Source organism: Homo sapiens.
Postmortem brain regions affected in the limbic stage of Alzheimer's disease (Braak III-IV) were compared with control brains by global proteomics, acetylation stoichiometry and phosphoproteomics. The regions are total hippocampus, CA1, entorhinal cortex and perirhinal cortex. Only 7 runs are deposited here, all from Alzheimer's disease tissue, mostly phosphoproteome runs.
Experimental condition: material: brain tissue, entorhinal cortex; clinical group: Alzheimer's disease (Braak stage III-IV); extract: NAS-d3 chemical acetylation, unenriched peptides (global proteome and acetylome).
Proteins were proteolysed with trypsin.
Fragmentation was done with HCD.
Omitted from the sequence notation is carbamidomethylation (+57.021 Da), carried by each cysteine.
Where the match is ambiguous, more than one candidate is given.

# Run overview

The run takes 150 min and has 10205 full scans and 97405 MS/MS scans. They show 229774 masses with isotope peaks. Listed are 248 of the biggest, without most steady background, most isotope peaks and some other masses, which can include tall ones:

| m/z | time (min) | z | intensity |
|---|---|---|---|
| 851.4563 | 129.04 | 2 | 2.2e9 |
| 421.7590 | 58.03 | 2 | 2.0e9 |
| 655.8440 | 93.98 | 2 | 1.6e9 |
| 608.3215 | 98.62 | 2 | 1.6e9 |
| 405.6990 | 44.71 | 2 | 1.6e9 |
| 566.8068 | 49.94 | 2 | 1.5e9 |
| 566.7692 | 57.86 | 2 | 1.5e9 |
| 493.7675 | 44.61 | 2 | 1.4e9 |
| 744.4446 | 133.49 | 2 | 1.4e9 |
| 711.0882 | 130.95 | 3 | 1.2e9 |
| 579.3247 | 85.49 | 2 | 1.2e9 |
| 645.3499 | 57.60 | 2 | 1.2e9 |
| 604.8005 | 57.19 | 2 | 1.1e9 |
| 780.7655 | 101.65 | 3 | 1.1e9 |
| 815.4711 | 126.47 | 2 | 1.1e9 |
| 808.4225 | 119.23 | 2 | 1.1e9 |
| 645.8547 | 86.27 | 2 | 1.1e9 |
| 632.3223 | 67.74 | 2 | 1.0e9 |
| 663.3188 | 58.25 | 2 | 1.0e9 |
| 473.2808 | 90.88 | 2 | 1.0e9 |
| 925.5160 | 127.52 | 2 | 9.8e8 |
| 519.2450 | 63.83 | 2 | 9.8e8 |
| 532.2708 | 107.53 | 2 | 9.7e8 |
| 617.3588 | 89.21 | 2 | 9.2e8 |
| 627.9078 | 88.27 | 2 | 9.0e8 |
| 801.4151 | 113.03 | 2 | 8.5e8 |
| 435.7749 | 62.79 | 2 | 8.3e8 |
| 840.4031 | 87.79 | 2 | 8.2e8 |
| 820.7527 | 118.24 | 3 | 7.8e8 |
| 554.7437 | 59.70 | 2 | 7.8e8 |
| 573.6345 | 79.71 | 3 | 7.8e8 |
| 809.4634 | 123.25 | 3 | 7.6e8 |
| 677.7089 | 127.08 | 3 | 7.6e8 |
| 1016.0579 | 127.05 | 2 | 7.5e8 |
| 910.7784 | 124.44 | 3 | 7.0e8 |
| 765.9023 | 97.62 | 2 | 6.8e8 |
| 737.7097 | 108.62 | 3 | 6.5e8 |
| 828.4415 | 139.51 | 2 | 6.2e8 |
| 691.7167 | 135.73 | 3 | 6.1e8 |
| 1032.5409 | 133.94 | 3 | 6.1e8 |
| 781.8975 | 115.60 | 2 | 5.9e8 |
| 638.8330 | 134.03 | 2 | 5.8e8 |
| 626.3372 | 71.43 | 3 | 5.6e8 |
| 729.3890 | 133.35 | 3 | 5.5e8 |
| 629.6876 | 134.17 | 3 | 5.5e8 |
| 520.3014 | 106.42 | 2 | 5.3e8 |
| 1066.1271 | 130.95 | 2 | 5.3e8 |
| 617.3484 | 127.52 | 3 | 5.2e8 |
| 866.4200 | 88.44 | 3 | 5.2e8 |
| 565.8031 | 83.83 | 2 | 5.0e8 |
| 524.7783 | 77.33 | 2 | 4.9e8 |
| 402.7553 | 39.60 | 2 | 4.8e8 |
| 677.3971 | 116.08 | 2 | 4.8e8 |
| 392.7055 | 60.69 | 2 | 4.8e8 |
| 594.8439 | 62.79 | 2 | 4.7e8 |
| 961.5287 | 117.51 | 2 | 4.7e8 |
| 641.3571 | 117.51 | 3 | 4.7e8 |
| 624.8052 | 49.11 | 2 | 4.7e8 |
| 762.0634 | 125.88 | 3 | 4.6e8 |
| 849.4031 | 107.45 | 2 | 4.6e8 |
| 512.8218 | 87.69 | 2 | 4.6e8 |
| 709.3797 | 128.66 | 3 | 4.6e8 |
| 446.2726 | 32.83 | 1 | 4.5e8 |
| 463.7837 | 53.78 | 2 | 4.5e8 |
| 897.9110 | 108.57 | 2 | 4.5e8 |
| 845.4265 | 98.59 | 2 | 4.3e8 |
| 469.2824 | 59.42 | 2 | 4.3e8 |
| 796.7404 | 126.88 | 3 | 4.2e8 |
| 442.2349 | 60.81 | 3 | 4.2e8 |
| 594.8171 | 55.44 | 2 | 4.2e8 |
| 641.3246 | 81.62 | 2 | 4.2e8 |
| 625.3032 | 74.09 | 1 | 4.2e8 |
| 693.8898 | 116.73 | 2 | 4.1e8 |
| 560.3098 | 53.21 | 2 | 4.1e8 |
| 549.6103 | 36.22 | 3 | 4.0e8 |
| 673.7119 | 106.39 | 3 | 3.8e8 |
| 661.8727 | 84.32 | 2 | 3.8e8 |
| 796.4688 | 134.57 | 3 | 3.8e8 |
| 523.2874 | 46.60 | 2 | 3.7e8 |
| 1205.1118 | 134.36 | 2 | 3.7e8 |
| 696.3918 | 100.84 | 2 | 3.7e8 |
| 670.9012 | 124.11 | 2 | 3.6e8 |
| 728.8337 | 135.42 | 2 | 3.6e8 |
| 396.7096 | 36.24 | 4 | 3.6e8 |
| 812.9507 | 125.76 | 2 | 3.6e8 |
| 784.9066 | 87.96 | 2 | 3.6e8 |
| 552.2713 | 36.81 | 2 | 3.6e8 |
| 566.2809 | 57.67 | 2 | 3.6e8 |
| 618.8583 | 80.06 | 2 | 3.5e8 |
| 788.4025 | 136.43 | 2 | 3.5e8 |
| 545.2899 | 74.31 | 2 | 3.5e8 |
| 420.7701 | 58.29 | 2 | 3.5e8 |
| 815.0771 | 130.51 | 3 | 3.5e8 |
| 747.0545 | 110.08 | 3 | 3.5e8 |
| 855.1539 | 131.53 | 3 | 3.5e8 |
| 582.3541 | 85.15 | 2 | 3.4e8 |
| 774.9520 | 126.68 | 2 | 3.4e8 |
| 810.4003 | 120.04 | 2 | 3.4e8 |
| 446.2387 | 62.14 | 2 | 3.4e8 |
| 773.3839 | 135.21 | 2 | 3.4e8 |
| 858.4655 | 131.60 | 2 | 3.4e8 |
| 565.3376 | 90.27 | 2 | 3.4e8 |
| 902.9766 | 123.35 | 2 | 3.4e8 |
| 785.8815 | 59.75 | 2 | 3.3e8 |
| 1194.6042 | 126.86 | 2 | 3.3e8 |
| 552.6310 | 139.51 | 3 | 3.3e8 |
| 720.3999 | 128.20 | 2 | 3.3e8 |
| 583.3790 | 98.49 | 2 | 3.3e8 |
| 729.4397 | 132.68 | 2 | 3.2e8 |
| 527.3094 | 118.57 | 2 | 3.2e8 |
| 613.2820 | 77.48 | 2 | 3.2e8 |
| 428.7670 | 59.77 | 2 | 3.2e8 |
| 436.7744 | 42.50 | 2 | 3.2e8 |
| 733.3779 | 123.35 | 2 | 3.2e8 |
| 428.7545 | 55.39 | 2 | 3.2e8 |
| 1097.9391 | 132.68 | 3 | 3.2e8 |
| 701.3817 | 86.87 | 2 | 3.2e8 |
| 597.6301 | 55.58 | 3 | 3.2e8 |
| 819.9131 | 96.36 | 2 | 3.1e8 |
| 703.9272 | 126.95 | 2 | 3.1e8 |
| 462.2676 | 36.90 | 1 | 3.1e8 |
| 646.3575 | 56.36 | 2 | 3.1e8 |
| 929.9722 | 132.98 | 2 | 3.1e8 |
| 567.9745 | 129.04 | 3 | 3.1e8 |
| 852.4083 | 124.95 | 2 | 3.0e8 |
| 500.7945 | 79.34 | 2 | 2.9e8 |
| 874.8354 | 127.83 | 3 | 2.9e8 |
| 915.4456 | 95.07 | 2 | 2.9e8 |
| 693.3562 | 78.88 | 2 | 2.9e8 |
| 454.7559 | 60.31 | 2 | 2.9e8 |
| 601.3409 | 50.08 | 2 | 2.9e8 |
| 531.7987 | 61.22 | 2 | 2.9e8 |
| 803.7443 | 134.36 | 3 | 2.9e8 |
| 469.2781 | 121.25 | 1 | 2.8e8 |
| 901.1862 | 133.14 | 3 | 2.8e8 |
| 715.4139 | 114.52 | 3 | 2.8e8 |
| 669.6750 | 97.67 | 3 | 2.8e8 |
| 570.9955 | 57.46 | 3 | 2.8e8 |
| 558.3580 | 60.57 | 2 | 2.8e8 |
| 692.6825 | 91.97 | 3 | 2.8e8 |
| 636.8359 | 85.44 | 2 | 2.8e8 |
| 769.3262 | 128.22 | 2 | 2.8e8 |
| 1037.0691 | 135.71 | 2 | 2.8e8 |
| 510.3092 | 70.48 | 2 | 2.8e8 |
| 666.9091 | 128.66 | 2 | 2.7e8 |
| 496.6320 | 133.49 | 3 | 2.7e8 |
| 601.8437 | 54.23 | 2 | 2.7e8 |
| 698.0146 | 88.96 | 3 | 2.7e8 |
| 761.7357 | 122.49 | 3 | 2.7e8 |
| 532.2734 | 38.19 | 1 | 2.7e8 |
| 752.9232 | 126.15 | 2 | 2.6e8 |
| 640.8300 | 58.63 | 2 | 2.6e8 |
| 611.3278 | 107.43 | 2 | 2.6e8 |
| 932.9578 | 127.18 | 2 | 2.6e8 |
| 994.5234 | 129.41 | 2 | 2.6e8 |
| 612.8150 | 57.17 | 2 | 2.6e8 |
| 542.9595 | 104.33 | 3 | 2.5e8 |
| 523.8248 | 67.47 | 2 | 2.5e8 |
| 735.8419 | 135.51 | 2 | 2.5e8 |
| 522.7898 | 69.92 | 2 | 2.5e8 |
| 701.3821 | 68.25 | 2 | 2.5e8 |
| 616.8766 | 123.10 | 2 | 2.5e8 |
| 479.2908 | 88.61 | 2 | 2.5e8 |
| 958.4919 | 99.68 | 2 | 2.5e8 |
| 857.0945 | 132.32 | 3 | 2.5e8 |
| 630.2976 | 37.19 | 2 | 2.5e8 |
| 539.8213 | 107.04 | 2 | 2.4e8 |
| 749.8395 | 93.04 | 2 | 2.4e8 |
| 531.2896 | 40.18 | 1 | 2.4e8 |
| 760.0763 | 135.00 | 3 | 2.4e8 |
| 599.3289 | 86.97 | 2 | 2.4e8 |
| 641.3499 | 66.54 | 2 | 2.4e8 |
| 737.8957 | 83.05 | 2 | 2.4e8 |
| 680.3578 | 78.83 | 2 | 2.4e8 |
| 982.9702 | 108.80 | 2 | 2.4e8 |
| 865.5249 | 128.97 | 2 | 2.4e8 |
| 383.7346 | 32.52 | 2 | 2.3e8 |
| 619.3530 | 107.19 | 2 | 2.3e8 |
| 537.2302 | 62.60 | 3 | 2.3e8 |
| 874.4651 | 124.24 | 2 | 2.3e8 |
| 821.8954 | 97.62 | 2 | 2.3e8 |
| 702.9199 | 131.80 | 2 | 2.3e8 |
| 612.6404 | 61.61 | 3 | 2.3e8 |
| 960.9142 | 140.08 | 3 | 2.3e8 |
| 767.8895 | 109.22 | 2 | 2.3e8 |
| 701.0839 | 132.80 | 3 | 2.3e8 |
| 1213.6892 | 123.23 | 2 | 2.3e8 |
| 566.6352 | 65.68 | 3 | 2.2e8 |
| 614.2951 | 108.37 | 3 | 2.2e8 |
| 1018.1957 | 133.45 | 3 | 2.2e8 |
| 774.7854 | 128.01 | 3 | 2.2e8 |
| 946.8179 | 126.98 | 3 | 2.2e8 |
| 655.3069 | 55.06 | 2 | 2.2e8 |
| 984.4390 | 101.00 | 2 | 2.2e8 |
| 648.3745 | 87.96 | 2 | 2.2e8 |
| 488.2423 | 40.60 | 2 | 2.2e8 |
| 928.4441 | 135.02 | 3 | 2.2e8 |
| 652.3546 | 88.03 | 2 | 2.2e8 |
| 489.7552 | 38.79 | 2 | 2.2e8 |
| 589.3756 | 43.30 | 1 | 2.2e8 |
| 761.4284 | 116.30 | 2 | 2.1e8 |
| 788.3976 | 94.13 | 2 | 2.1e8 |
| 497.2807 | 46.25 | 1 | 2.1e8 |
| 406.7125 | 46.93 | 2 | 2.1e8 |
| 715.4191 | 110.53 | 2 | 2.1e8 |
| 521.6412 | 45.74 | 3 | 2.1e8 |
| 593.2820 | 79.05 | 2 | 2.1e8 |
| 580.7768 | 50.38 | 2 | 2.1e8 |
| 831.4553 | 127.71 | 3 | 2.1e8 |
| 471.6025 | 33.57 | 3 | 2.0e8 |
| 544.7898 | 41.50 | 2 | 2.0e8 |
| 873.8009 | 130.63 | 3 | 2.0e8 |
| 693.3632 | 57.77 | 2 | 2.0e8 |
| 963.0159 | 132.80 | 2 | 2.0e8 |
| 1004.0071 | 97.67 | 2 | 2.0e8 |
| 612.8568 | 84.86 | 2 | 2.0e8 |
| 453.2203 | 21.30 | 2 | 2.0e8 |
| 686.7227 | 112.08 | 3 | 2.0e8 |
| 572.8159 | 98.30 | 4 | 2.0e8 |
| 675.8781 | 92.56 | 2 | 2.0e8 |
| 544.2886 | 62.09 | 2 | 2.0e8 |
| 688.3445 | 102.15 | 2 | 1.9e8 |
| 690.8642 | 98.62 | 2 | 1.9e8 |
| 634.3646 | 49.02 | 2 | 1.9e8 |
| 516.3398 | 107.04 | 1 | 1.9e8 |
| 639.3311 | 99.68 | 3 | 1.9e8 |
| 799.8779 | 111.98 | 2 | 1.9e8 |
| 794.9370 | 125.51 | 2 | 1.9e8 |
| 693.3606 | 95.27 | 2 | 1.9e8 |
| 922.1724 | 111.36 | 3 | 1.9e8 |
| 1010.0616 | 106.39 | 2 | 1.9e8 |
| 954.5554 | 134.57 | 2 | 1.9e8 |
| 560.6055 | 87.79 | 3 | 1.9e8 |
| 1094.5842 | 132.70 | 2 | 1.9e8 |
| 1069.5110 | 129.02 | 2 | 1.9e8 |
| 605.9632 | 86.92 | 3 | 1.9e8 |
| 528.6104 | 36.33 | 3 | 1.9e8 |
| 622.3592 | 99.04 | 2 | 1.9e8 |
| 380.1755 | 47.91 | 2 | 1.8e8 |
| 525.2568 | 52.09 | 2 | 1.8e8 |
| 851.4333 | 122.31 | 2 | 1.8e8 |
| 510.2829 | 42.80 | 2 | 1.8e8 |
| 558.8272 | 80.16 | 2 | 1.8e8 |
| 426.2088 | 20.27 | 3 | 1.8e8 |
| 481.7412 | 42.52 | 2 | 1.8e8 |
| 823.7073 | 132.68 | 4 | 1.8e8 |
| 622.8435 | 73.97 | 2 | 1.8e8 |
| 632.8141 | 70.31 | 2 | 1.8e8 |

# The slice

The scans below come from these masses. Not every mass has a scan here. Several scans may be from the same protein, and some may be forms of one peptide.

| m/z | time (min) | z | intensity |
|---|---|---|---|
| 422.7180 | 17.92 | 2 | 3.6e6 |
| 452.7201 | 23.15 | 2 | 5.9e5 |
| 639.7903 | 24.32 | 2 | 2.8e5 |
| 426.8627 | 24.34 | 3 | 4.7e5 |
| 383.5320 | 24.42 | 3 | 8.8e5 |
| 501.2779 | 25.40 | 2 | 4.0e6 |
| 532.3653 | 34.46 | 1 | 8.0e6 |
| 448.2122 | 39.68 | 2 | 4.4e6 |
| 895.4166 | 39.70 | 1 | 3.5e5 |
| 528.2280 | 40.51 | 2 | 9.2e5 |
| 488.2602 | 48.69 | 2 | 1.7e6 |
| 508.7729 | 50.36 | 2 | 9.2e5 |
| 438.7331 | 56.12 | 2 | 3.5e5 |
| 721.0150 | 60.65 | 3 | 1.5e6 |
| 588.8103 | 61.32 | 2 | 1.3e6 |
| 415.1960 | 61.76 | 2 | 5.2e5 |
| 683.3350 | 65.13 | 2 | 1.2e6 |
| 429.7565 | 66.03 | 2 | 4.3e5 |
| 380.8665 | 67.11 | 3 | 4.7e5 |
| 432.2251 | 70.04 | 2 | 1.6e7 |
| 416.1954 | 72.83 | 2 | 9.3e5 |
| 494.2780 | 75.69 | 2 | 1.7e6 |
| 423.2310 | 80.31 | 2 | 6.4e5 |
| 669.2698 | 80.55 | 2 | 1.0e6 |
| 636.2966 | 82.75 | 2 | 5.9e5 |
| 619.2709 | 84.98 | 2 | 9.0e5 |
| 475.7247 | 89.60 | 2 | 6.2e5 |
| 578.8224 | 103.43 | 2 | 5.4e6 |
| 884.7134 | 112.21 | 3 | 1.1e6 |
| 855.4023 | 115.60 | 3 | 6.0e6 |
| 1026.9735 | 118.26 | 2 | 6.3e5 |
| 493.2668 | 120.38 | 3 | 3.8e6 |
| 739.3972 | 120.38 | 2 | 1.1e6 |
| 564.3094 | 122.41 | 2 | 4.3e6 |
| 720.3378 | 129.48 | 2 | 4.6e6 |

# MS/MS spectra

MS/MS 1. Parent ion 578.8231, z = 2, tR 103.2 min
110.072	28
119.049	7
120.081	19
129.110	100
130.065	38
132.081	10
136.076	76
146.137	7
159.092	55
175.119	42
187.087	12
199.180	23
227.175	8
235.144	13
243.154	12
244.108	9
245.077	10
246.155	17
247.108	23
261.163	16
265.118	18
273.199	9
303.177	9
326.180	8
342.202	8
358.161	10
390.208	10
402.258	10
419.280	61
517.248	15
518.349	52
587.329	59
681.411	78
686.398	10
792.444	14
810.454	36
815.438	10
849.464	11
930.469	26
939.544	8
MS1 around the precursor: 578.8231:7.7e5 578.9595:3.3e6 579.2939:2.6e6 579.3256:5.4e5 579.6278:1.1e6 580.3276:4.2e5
First choice: ILDEVPFPAR, very strong
Protein: Membrane protein MLC1 (MLC1, Q15049)
Fragment assignments: 120.081 is Imm-F, 175.119 is y1, 199.180 is a2, 227.175 is b2, 246.155 is y2, 326.180 is y3-NH3, 342.202 is b3, 358.161 is internal-LDE, 587.329 is y5, 686.398 is y6, 815.438 is y7, 930.469 is y8

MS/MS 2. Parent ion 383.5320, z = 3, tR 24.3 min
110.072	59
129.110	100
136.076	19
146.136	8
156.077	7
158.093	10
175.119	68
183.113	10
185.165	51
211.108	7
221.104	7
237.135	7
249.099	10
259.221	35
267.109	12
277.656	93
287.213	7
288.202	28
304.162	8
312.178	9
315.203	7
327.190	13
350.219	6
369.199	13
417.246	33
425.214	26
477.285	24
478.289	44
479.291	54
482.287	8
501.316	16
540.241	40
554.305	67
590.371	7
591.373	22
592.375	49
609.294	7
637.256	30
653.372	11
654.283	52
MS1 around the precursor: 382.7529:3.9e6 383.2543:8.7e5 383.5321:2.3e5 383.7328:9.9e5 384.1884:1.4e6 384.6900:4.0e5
First choice: VIDSDHLGHR, weak
Protein: Bifunctional coenzyme A synthase (COASY, Q13057), if the peptide is right
Fragment assignments: 110.072 is Imm-H, 158.093 is y1-NH3, 175.119 is y1, 185.165 is a2, 312.178 is y2, 369.199 is y3, 482.287 is y4

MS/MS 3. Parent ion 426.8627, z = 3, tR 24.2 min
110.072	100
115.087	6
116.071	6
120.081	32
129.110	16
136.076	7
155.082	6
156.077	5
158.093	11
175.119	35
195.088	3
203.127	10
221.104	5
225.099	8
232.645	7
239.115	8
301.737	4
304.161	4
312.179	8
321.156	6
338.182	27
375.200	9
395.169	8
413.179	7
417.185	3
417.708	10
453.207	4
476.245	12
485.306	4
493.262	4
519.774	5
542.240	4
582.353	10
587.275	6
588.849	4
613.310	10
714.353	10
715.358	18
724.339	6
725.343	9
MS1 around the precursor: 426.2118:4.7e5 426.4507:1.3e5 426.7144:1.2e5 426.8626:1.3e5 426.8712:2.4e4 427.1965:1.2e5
First choice: HSSTFDQTAER, very strong
Protein: TSC22 domain family protein 2 (TSC22D2, O75157)
Fragment assignments: 110.072 is Imm-H, 120.081 is Imm-F, 158.093 is y1-NH3, 175.119 is y1, 225.099 is b2, 304.161 is y2, 375.200 is y3, 395.169 is b4-H2O, 413.179 is b4, 476.245 is y4, 542.240 is b5-H2O, 587.275 is y5-NH3

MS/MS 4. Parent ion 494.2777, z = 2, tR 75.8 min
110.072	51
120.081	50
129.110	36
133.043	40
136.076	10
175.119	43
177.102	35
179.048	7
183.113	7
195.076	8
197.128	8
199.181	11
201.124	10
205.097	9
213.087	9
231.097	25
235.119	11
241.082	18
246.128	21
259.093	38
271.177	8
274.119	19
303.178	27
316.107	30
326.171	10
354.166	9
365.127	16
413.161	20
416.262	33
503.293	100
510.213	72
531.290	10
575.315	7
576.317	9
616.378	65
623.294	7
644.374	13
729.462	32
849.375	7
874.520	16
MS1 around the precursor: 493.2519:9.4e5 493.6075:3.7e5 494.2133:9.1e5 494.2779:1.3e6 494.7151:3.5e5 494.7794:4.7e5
First choice: EEILSGALR, moderate; alternatively EELLSQIR, very weak
Protein: Rab3 GTPase-activating protein non-catalytic subunit (RAB3GAP2, Q9H2M9), if the peptide is right
Fragment assignments (best match): 175.119 is y1, 231.097 is a2, 241.082 is b2-H2O, 259.093 is b2, 271.177 is y2-NH3, 354.166 is b3-H2O, 416.262 is y4, 503.293 is y5, 616.378 is y6, 729.462 is y7

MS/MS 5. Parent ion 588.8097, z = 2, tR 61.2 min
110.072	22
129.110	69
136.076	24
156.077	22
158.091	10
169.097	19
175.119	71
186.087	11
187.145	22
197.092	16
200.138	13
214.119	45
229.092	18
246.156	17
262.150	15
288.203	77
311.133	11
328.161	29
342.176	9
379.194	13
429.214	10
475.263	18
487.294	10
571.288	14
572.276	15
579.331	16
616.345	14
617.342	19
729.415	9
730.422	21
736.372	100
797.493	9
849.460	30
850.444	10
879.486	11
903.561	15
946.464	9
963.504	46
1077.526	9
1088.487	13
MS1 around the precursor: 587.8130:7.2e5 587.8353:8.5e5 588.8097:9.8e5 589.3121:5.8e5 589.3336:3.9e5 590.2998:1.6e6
First choice: VNNLFNTQAR, very strong
Protein: Sphingomyelin phosphodiesterase 3 (SMPD3, Q9NY59)
Fragment assignments: 158.091 is y1-NH3, 175.119 is y1, 197.092 is b2-NH3, 214.119 is b2, 229.092 is internal-NN, 246.156 is y2, 311.133 is b3-NH3, 328.161 is b3, 342.176 is internal-NNL, 475.263 is y4, 571.288 is b5-NH3, 572.276 is y5-NH3, 736.372 is y6, 849.460 is y7, 946.464 is y8-NH3, 963.504 is y8

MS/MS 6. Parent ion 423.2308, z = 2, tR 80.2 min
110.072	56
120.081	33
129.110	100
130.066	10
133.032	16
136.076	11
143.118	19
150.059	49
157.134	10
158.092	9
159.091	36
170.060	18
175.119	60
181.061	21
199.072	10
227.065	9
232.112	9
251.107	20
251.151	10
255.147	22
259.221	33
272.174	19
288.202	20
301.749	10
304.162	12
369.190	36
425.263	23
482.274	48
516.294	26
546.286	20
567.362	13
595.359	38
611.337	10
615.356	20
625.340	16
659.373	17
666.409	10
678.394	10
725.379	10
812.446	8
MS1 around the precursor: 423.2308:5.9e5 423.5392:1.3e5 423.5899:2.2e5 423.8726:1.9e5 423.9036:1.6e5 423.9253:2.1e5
First choice: RPDLLTM, very strong
Protein: Astrocytic phosphoprotein PEA-15 (PEA15, Q15121)
Fragment assignments: 150.059 is y1, 251.107 is y2, 369.190 is b3, 482.274 is b4, 567.362 is a5, 595.359 is b5, 678.394 is b6-H2O

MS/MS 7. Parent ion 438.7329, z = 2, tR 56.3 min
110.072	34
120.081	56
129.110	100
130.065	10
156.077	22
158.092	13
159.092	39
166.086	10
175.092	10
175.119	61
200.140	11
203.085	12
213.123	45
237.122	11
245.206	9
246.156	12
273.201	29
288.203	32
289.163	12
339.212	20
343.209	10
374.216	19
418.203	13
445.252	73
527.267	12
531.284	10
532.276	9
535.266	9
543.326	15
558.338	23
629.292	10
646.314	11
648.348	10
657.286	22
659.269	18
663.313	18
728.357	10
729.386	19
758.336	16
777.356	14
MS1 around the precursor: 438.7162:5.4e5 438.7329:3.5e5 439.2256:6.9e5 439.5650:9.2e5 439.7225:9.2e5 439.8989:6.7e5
First choice: FGESLPAR, very strong
Protein: NAD-dependent protein deacetylase sirtuin-2 (SIRT2, Q8IXJ6)
Fragment assignments: 120.081 is Imm-F, 158.092 is y1-NH3, 175.119 is y1, 246.156 is y2, 343.209 is y3, 543.326 is y5, 729.386 is y7

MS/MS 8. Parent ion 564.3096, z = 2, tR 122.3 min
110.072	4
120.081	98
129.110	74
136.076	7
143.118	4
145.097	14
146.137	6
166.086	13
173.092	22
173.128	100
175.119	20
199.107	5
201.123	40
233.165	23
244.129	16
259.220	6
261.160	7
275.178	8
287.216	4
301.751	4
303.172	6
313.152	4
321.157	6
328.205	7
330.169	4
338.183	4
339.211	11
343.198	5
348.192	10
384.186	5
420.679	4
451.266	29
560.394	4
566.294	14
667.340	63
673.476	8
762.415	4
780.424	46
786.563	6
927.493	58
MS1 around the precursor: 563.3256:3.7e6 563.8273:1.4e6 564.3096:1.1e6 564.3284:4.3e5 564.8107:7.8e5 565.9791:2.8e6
First choice: SLFLTDLYR, very strong
Protein: Septin-4 (SEPTIN4, O43236)
Fragment assignments: 120.081 is Imm-F, 136.076 is Imm-Y, 173.128 is a2, 175.119 is y1, 201.123 is b2, 233.165 is internal-LF-CO, 261.160 is internal-LF, 321.157 is y2-NH3, 330.169 is internal-LTD, 338.183 is y2, 348.192 is b3, 451.266 is y3, 566.294 is y4, 667.340 is y5, 762.415 is y6-H2O, 780.424 is y6, 927.493 is y7

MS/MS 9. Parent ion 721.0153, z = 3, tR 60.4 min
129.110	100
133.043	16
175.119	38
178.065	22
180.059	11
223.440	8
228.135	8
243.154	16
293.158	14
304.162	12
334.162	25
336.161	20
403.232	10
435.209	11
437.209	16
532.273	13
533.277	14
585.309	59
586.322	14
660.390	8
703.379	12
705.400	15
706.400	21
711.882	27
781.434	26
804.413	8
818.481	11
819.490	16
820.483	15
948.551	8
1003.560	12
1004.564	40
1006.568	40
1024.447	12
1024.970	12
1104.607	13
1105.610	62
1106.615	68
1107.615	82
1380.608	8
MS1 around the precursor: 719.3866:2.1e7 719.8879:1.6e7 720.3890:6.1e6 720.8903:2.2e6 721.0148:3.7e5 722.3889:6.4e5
First choice: IGGEEGGRPPEADDPVPGGQAR, weak
Protein: Sphingomyelin phosphodiesterase 3 (SMPD3, Q9NY59), if the peptide is right
Fragment assignments: 175.119 is y1, 228.135 is b3, 293.158 is y6 2+, 585.309 is y6, 781.434 is y8, 1380.608 is b14

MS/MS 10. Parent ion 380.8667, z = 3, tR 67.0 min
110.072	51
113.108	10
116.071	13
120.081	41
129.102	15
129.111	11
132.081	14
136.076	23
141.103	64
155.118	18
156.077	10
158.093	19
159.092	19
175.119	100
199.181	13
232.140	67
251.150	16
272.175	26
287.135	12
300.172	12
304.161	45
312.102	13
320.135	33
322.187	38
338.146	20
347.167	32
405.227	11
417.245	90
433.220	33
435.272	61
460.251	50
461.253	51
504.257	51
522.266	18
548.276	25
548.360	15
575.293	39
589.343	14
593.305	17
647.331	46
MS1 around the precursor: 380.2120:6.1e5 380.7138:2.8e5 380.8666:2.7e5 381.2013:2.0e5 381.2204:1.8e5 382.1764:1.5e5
First choice: EAHLAAMLER, very strong
Protein: Stathmin-4 (STMN4, Q9H169)
Fragment assignments: 110.072 is Imm-H, 158.093 is y1-NH3, 175.119 is y1, 251.150 is internal-HL, 287.135 is y2-NH3, 304.161 is y2, 320.135 is b3-H2O, 322.187 is internal-AHL, 338.146 is b3, 417.245 is y3, 433.220 is b4-H2O, 504.257 is b5-H2O, 522.266 is b5, 575.293 is b6-H2O, 593.305 is b6

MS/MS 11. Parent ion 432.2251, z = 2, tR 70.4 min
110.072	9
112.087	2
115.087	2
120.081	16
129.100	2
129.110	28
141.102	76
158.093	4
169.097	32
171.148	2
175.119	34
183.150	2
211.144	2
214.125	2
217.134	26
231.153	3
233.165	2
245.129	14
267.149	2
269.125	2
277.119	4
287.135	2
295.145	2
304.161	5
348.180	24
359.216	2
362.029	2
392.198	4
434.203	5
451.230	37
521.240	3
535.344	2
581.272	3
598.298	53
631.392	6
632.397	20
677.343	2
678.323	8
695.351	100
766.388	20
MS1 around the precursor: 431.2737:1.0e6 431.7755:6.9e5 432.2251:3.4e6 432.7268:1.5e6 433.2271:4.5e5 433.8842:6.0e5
First choice: PAPFFER, very strong
Protein: Band 4.1-like protein 1 (EPB41L1, Q9H4G0)
Fragment assignments: 112.087 is Imm-R-NH3, 120.081 is Imm-F, 141.102 is a2, 158.093 is y1-NH3, 169.097 is b2, 175.119 is y1, 217.134 is internal-PF-CO, 245.129 is internal-PF, 267.149 is internal-FF-CO, 277.119 is internal-FE, 287.135 is y2-NH3, 295.145 is internal-FF, 304.161 is y2, 348.180 is y5 2+, 392.198 is internal-PFF, 434.203 is y3-NH3, 451.230 is y3, 521.240 is internal-PFFE, 581.272 is y4-NH3, 598.298 is y4, 677.343 is y5-H2O, 678.323 is y5-NH3, 695.351 is y5, 766.388 is y6

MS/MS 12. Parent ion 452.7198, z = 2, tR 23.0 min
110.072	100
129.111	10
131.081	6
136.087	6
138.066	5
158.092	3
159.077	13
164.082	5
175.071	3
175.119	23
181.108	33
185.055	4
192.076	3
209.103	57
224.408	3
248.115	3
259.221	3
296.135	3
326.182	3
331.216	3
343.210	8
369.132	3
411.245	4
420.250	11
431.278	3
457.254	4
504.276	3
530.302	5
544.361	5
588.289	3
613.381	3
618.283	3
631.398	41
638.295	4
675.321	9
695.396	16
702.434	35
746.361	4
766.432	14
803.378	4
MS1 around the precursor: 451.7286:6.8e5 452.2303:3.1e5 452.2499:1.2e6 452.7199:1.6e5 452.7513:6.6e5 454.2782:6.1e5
First choice: TGASMNPAR, very strong
Protein: Aquaporin-4 (AQP4, P55087)
Fragment assignments: 131.081 is a2, 158.092 is y1-NH3, 159.077 is b2, 175.119 is y1, 326.182 is y3-NH3, 343.210 is y3, 457.254 is y4, 588.289 is y5, 675.321 is y6, 746.361 is y7, 803.378 is y8

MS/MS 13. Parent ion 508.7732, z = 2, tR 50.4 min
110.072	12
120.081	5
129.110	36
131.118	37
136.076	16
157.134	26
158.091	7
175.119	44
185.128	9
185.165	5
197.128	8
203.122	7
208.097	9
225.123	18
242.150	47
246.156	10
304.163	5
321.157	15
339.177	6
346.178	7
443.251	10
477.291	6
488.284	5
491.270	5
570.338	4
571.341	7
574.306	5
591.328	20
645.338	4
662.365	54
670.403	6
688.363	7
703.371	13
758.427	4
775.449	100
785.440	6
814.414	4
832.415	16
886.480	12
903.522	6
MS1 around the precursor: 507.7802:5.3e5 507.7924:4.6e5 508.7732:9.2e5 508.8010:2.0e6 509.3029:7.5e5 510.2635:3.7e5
First choice: ALESQLEAR, strong
Protein: Coiled-coil domain-containing 92B (CCDC92B, A0A8I5KY20)
Fragment assignments: 157.134 is a2, 158.091 is y1-NH3, 175.119 is y1, 185.128 is b2, 246.156 is y2, 488.284 is y4, 703.371 is y6, 832.415 is y7

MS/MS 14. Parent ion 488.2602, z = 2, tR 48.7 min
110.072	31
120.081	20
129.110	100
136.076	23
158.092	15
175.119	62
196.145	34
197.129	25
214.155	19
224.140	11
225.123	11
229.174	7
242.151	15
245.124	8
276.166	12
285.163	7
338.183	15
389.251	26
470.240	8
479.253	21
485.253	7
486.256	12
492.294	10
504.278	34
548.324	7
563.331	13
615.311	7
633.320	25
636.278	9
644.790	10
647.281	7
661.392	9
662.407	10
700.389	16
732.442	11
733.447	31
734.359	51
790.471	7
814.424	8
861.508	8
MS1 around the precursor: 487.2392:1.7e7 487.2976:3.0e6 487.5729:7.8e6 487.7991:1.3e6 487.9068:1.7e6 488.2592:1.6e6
First choice: QLTEDITR, very strong
Protein: Band 4.1-like protein 1 (EPB41L1, Q9H4G0) (or a close relative)
Fragment assignments: 158.092 is y1-NH3, 175.119 is y1, 214.155 is a2, 224.140 is b2-H2O, 225.123 is b2-NH3, 242.151 is b2, 276.166 is y2, 389.251 is y3, 479.253 is precursor-H2O 2+, 504.278 is y4, 615.311 is y5-H2O, 633.320 is y5

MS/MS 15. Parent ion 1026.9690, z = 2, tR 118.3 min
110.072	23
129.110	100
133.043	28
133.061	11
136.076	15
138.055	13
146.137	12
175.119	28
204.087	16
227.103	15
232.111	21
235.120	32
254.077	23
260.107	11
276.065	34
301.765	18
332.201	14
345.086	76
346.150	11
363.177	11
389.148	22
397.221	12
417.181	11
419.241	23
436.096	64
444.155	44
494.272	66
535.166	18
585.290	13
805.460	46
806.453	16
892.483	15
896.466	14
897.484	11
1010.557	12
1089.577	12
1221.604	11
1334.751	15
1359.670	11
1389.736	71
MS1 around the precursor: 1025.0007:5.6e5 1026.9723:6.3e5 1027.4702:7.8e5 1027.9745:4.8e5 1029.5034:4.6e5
First choice: DCCVEPGTELSPTLPHQL, strong
Protein: Calcium/calmodulin-dependent protein kinase type 1 (CAMK1, Q14012)
Fragment assignments: 110.072 is Imm-H, 133.043 is Imm-C(cam), 276.065 is b2, 363.177 is internal-PHQ, 389.148 is internal-CVE, 397.221 is y3, 436.096 is b3, 494.272 is y4, 535.166 is b4, 585.290 is internal-PGTELS, 805.460 is y7, 892.483 is y8, 1389.736 is y13

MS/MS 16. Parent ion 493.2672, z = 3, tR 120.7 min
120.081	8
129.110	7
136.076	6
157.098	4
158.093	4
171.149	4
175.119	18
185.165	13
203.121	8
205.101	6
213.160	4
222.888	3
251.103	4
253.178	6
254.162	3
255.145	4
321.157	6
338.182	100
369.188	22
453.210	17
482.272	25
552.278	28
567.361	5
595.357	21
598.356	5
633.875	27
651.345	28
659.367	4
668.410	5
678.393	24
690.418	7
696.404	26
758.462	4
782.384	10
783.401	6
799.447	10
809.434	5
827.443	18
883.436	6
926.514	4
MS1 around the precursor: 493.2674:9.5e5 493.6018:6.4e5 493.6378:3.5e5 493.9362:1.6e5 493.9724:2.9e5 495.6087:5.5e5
Relative to scan 6, the neutral mass is about 632.33 Da heavier. Shared peaks include that scan's b3, b4 and b5. Shifted by that mass: scan 6's y1 to 782.384 (y6 here), y2 to 883.436 (y7 here).
First choice: RPDLLTMVVDYR, very strong
Protein: Astrocytic phosphoprotein PEA-15 (PEA15, Q15121)
Fragment assignments: 136.076 is Imm-Y, 158.093 is y1-NH3, 175.119 is y1, 254.162 is b2, 321.157 is y2-NH3, 338.182 is y2, 369.188 is b3, 453.210 is y3, 482.272 is b4, 552.278 is y4, 567.361 is a5, 595.357 is b5, 651.345 is y5, 668.410 is a6, 678.393 is b6-H2O, 696.404 is b6, 782.384 is y6, 799.447 is a7, 809.434 is b7-H2O, 827.443 is b7, 883.436 is y7, 926.514 is b8

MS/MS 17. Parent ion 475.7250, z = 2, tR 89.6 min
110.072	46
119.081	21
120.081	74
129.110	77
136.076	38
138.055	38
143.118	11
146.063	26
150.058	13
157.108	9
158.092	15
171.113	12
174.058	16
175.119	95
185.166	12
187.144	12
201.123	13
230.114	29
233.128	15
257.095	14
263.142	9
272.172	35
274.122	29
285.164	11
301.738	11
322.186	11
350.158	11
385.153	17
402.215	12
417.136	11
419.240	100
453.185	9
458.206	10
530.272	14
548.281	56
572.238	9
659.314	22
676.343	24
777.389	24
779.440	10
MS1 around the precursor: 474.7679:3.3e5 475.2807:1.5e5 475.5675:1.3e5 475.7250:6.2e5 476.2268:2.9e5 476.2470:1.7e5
First choice: [Acetyl]-MTQEPFR, very strong
Protein: Membrane protein MLC1 (MLC1, Q15049)
Fragment assignments: 120.081 is Imm-F, 146.063 is a1, 157.108 is y1-H2O, 158.092 is y1-NH3, 174.058 is b1, 175.119 is y1, 230.114 is internal-TQ, 257.095 is b2-H2O, 322.186 is y2, 385.153 is b3-H2O, 402.215 is y3-NH3, 419.240 is y3, 530.272 is y4-H2O, 548.281 is y4, 659.314 is y5-NH3, 676.343 is y5, 777.389 is y6

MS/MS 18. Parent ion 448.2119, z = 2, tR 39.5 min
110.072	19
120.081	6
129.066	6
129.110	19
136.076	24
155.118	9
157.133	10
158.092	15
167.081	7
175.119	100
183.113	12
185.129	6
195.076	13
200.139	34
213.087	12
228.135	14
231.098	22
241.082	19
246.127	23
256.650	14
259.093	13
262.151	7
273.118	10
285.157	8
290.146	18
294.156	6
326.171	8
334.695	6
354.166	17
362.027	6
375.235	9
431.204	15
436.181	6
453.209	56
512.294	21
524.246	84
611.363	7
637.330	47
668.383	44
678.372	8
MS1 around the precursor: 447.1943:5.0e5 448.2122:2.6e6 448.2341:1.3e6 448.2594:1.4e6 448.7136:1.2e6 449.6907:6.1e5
First choice: EELAYDR, very strong
Protein: Membrane protein MLC1 (MLC1, Q15049)
Fragment assignments: 136.076 is Imm-Y, 157.133 is internal-LA-CO, 158.092 is y1-NH3, 175.119 is y1, 185.129 is internal-LA, 231.098 is a2, 241.082 is b2-H2O, 259.093 is b2, 273.118 is y2-NH3, 290.146 is y2, 354.166 is b3-H2O, 436.181 is y3-NH3, 453.209 is y3, 524.246 is y4, 637.330 is y5

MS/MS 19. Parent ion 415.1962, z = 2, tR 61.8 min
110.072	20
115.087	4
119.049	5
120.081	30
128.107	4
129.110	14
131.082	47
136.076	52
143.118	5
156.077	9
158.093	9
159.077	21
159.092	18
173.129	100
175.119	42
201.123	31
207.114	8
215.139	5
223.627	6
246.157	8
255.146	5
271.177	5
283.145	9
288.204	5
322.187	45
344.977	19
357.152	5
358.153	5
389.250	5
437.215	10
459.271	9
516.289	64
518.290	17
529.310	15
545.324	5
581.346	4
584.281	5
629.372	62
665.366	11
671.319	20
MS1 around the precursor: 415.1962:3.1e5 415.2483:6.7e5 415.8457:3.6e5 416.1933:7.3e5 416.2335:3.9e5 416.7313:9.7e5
First choice: SASFDFR, very strong
Protein: Aminoacylase-1 (ACY1, Q03154)
Fragment assignments: 120.081 is Imm-F, 131.082 is a2, 158.093 is y1-NH3, 159.077 is b2, 175.119 is y1, 322.187 is y2, 437.215 is y3, 584.281 is y4, 671.319 is y5

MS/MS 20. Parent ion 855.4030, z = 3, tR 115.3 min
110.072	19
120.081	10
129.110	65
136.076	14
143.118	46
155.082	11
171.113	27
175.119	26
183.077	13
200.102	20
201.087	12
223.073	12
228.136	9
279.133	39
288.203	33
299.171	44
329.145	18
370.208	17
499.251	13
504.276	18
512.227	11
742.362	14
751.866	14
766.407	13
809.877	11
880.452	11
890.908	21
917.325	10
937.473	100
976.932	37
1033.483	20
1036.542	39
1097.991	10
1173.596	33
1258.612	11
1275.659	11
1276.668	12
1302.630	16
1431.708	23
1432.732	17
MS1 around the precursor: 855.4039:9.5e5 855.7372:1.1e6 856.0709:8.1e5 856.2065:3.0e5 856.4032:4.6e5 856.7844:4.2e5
First choice: AVQAELGDYDAEEHVGNYVSELR, very strong
Protein: Band 4.1-like protein 1 (EPB41L1, Q9H4G0)
Fragment assignments: 110.072 is Imm-H, 136.076 is Imm-Y, 143.118 is a2, 171.113 is b2, 175.119 is y1, 183.077 is internal-AE-H2O, 200.102 is internal-QA, 201.087 is internal-AE, 228.136 is internal-VQ, 288.203 is y2, 299.171 is b3, 329.145 is internal-QAE, 370.208 is b4, 499.251 is b5, 504.276 is y4, 751.866 is y13 2+, 766.407 is y6, 880.452 is y7, 890.908 is y15 2+, 937.473 is y8, 976.932 is y17 2+, 1033.483 is y18 2+, 1036.542 is y9, 1097.991 is y19 2+, 1173.596 is y10, 1302.630 is y11

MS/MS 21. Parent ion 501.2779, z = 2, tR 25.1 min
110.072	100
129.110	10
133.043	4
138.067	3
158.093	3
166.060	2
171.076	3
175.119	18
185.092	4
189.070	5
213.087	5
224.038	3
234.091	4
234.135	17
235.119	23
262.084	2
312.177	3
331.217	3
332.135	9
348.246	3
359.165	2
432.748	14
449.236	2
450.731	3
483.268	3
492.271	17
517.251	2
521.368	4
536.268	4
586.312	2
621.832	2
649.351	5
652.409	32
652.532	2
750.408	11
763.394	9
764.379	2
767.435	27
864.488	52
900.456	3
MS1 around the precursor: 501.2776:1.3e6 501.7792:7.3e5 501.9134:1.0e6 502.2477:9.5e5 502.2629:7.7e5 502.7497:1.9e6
First choice: no peptide assigned

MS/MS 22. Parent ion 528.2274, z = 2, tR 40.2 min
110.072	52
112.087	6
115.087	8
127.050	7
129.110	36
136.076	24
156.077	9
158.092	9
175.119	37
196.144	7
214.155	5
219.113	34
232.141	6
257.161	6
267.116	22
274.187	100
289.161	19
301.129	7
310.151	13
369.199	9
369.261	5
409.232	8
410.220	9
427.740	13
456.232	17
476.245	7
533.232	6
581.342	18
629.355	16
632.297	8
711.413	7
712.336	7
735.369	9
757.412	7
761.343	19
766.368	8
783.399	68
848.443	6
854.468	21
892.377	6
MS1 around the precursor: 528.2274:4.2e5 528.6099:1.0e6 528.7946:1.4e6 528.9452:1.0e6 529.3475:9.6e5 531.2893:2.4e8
First choice: YMEVEDNR, very strong
Protein: Aquaporin-4 (AQP4, P55087)
Fragment assignments: 112.087 is Imm-R-NH3, 136.076 is Imm-Y, 158.092 is y1-NH3, 175.119 is y1, 267.116 is y4 2+, 289.161 is y2, 533.232 is y4, 632.297 is y5, 761.343 is y6, 892.377 is y7

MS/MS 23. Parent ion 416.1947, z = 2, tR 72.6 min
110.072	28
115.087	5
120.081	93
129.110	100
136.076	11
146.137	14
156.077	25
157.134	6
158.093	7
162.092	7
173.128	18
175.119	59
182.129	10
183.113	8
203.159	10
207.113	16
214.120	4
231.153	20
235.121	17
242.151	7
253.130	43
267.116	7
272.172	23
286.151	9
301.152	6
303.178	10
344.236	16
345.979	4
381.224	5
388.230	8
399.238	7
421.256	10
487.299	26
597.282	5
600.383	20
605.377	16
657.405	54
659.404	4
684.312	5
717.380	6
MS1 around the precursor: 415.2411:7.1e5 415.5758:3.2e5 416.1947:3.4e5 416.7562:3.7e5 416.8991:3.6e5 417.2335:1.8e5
First choice: FSVNMPH, moderate
Protein: Protein kinase C epsilon type (PRKCE, Q02156), if the peptide is right
Fragment assignments: 110.072 is Imm-H, 120.081 is Imm-F, 156.077 is y1, 207.113 is a2, 235.121 is y2-H2O, 253.130 is y2, 301.152 is internal-SVN, 597.282 is y5, 684.312 is y6

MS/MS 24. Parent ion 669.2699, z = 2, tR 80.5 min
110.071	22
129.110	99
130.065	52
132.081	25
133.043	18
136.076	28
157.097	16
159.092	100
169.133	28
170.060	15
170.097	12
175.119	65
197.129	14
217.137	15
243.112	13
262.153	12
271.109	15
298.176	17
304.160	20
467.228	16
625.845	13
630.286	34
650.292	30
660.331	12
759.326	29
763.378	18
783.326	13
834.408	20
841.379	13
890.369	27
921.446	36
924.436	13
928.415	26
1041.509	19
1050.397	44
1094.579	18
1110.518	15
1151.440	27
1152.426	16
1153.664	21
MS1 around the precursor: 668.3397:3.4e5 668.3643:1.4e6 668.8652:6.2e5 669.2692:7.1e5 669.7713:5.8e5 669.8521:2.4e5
First choice: WTCMEYYER, very strong
Protein: TSC22 domain family protein 2 (TSC22D2, O75157)
Fragment assignments: 133.043 is Imm-C(cam), 136.076 is Imm-Y, 159.092 is Imm-W, 175.119 is y1, 304.160 is y2, 467.228 is y3, 630.286 is y4, 759.326 is y5, 890.369 is y6, 1050.397 is y7, 1151.440 is y8

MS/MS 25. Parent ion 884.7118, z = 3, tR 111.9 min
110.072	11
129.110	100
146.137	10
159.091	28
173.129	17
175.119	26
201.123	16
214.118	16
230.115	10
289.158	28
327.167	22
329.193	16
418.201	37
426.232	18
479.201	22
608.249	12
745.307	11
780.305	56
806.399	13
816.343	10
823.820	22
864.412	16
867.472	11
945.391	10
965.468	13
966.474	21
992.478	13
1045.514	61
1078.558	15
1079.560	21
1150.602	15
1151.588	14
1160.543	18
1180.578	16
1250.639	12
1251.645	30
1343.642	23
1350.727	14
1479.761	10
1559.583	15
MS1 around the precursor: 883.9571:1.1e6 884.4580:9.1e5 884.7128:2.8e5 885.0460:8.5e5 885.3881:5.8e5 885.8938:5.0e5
First choice: SLTSEMLMLSPGSEEDEAHEGCSR, strong
Protein: Synaptotagmin-7 (SYT7, O43581)
Fragment assignments: 110.072 is Imm-H, 173.129 is a2, 175.119 is y1, 201.123 is b2, 479.201 is y4, 608.249 is y5, 745.307 is y6, 780.305 is y14 2+, 816.343 is y7, 823.820 is y15 2+, 945.391 is y8, 1559.583 is y14

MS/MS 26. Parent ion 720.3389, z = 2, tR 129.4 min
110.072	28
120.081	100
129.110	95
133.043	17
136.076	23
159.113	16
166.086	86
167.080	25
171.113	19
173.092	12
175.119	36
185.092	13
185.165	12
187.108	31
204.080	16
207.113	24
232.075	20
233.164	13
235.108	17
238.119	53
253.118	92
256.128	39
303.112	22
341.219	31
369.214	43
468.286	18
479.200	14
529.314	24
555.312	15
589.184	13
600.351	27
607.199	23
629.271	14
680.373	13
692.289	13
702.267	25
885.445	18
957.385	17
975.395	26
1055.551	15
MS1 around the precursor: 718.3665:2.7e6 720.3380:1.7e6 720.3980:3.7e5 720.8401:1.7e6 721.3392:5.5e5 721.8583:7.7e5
First choice: CAAGSCIPSAIVSF, strong
Protein: Membrane protein MLC1 (MLC1, Q15049)
Fragment assignments: 120.081 is Imm-F, 133.043 is a1, 159.113 is internal-VS-CO, 166.086 is y1, 167.080 is internal-PS-H2O, 185.092 is internal-PS, 187.108 is internal-VS, 204.080 is a2, 232.075 is b2, 235.108 is y2-H2O, 238.119 is internal-PSA-H2O, 253.118 is y2, 256.128 is internal-PSA, 303.112 is b3, 369.214 is internal-IPSA, 555.312 is internal-PSAIVS, 589.184 is b6-H2O, 607.199 is b6, 702.267 is b7-H2O, 957.385 is b10-H2O, 975.395 is b10

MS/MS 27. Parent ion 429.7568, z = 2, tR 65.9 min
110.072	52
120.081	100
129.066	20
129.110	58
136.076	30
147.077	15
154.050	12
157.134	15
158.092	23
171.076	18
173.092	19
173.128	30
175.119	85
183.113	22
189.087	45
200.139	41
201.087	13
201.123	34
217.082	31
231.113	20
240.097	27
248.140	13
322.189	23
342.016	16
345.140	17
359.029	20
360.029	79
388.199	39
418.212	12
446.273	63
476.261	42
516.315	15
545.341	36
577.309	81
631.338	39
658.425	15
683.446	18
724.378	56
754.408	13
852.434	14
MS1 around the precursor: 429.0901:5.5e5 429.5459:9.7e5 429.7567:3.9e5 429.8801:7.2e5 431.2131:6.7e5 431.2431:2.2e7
First choice: EALVSALR, strong; alternatively EALLKER, very weak
Protein: Coiled-coil domain-containing 92B (CCDC92B, A0A8I5KY20)
Fragment assignments (best match): 158.092 is y1-NH3, 173.092 is a2, 175.119 is y1, 201.087 is b2, 446.273 is y4, 545.341 is y5, 658.425 is y6

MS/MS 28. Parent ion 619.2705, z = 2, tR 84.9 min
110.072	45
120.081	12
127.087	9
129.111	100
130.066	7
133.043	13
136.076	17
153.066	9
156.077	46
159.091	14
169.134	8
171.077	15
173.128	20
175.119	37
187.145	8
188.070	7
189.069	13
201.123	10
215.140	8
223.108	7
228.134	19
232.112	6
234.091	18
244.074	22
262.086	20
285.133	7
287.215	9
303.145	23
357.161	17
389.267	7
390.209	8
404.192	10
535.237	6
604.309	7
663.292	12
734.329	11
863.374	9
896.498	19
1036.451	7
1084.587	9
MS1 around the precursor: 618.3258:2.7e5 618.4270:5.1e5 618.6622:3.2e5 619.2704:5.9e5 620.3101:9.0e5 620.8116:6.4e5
First choice: CTLEAGAMTFH, very strong
Protein: Vesicle-trafficking protein SEC22b (SEC22B, O75396)
Fragment assignments: 110.072 is Imm-H, 120.081 is Imm-F, 133.043 is a1, 156.077 is y1, 187.145 is internal-TL-CO, 215.140 is internal-TL, 234.091 is a2, 244.074 is b2-H2O, 262.086 is b2, 285.133 is y2-H2O, 303.145 is y2, 357.161 is b3-H2O, 404.192 is y3, 535.237 is y4, 663.292 is y6, 734.329 is y7, 863.374 is y8

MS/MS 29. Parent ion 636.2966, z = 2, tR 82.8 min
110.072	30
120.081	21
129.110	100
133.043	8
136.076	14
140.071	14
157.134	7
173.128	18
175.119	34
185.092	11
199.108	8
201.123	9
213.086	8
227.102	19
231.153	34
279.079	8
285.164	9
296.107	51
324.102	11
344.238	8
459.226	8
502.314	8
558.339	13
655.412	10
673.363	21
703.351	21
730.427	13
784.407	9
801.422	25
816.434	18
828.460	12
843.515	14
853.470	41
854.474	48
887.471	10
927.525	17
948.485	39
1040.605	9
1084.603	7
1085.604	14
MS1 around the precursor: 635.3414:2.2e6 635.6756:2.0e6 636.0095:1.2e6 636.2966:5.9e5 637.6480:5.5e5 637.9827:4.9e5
First choice: CYFQDLQAAR, very strong
Protein: Rab3 GTPase-activating protein non-catalytic subunit (RAB3GAP2, Q9H2M9)
Fragment assignments: 120.081 is Imm-F, 133.043 is a1, 136.076 is Imm-Y, 175.119 is y1, 296.107 is a2, 324.102 is b2, 558.339 is y5, 673.363 is y6, 801.422 is y7, 948.485 is y8

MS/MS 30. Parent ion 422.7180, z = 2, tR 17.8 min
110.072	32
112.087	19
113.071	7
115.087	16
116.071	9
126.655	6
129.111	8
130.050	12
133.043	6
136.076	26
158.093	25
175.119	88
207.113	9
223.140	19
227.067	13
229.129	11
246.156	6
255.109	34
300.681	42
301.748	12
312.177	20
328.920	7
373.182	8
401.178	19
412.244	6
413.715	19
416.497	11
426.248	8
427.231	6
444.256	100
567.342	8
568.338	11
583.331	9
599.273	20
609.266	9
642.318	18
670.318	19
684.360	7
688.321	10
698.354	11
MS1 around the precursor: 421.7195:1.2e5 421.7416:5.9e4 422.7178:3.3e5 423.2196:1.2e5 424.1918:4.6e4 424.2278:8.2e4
First choice: [Acetyl]-SDRPTAR, moderate
Protein: Aquaporin-4 (AQP4, P55087) (or a close relative), if the peptide is right
Fragment assignments: 112.087 is Imm-R-NH3, 130.050 is b1, 158.093 is y1-NH3, 175.119 is y1, 227.067 is b2-H2O, 229.129 is y2-NH3, 246.156 is y2, 300.681 is y5 2+, 373.182 is a3, 401.178 is b3, 413.715 is precursor-H2O 2+, 426.248 is y4-H2O, 427.231 is y4-NH3, 444.256 is y4, 583.331 is y5-NH3, 599.273 is b5, 642.318 is a6, 670.318 is b6, 698.354 is y6-NH3

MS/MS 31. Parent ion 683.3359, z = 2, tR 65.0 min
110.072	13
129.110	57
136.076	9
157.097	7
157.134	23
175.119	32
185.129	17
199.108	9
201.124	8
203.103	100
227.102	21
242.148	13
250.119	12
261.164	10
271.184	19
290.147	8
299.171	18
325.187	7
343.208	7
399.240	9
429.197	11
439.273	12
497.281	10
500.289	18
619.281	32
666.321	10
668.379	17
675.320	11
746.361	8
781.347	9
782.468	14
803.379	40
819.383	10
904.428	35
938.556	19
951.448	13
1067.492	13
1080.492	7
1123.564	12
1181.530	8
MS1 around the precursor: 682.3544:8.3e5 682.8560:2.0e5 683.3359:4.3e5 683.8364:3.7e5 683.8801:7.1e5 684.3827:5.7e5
Compared with scan 12, this peptide measures about 461.23 Da heavier. Recurring here: scan 12's y1, y3, y6, y7 and y8.
First choice: AINYTGASMNPAR, very strong
Protein: Aquaporin-4 (AQP4, P55087)
Fragment assignments: 136.076 is Imm-Y, 157.134 is a2, 175.119 is y1, 185.129 is b2, 299.171 is b3, 343.208 is y3, 675.320 is y6, 746.361 is y7, 803.379 is y8, 904.428 is y9, 1067.492 is y10, 1181.530 is y11

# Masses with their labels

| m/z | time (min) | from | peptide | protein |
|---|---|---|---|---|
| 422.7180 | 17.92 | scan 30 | [Acetyl]-SDRPTAR (uncertain) | AQP4 (or a close relative), if the peptide is right |
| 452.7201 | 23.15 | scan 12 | TGASMNPAR | AQP4 |
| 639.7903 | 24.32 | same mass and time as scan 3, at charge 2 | HSSTFDQTAER | TSC22D2 |
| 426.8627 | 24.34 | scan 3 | HSSTFDQTAER | TSC22D2 |
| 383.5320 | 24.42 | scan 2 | VIDSDHLGHR (uncertain) | COASY, if the peptide is right |
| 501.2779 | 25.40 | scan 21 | unknown | - |
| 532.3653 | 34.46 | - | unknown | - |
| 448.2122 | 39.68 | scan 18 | EELAYDR | MLC1 |
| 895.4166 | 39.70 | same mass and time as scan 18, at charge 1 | EELAYDR | MLC1 |
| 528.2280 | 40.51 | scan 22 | YMEVEDNR | AQP4 |
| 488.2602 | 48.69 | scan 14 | QLTEDITR | EPB41L1 (or a close relative) |
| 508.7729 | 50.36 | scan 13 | ALESQLEAR | CCDC92B |
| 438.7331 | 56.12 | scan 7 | FGESLPAR | SIRT2 |
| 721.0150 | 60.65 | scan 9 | IGGEEGGRPPEADDPVPGGQAR (uncertain) | SMPD3, if the peptide is right |
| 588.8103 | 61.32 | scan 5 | VNNLFNTQAR | SMPD3 |
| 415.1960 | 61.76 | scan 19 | SASFDFR | ACY1 |
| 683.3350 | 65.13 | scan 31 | AINYTGASMNPAR | AQP4 |
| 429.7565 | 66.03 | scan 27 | EALVSALR | CCDC92B |
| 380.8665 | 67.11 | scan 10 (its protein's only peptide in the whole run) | EAHLAAMLER | STMN4 (rests on one peptide) |
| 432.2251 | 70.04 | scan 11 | PAPFFER | EPB41L1 |
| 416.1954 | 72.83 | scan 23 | FSVNMPH (uncertain) | PRKCE, if the peptide is right |
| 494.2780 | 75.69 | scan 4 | EEILSGALR (uncertain) | RAB3GAP2, if the peptide is right |
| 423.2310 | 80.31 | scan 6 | RPDLLTM | PEA15 |
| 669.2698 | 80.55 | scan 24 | WTCMEYYER | TSC22D2 |
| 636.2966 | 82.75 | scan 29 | CYFQDLQAAR | RAB3GAP2 |
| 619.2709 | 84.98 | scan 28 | CTLEAGAMTFH | SEC22B |
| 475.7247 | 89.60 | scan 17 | [Acetyl]-MTQEPFR | MLC1 |
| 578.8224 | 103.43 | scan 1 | ILDEVPFPAR | MLC1 |
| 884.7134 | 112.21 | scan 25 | SLTSEMLMLSPGSEEDEAHEGCSR | SYT7 |
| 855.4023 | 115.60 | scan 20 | AVQAELGDYDAEEHVGNYVSELR | EPB41L1 |
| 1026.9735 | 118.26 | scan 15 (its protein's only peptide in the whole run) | DCCVEPGTELSPTLPHQL | CAMK1 (rests on one peptide) |
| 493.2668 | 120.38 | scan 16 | RPDLLTMVVDYR | PEA15 |
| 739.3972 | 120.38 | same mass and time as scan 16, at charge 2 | RPDLLTMVVDYR | PEA15 |
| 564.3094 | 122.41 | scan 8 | SLFLTDLYR | SEPTIN4 |
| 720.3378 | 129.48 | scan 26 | CAAGSCIPSAIVSF | MLC1 |

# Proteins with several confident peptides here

- Scans 1, 17, 18 and 26: 4 peptides of Membrane protein MLC1 (MLC1, Q15049). These scans cover residues 1-14, 85-98 and 184-193 of its 377 residues.
- Scans 3 and 24: 2 peptides of TSC22 domain family protein 2 (TSC22D2, O75157). These scans cover residues 180-188 and 204-214 of its 780 residues.
- Scans 6 and 16: 2 peptides of Astrocytic phosphoprotein PEA-15 (PEA15, Q15121). These scans cover residues 72-83 of its 130 residues.
- Scans 11, 14 and 20: 3 peptides of Band 4.1-like protein 1 (EPB41L1, Q9H4G0). These scans cover residues 182-189, 219-241 and 413-419 of its 881 residues. 1 of the peptides could also come from a close relative.
- Scans 12, 22 and 31: 3 peptides of Aquaporin-4 (AQP4, P55087). These scans cover residues 204-216 and 277-284 of its 323 residues. Scan 30 may belong here too.
- Scans 13 and 27: 2 peptides of Coiled-coil domain-containing 92B (CCDC92B, A0A8I5KY20). These scans cover residues 72-80 and 95-102 of its 255 residues.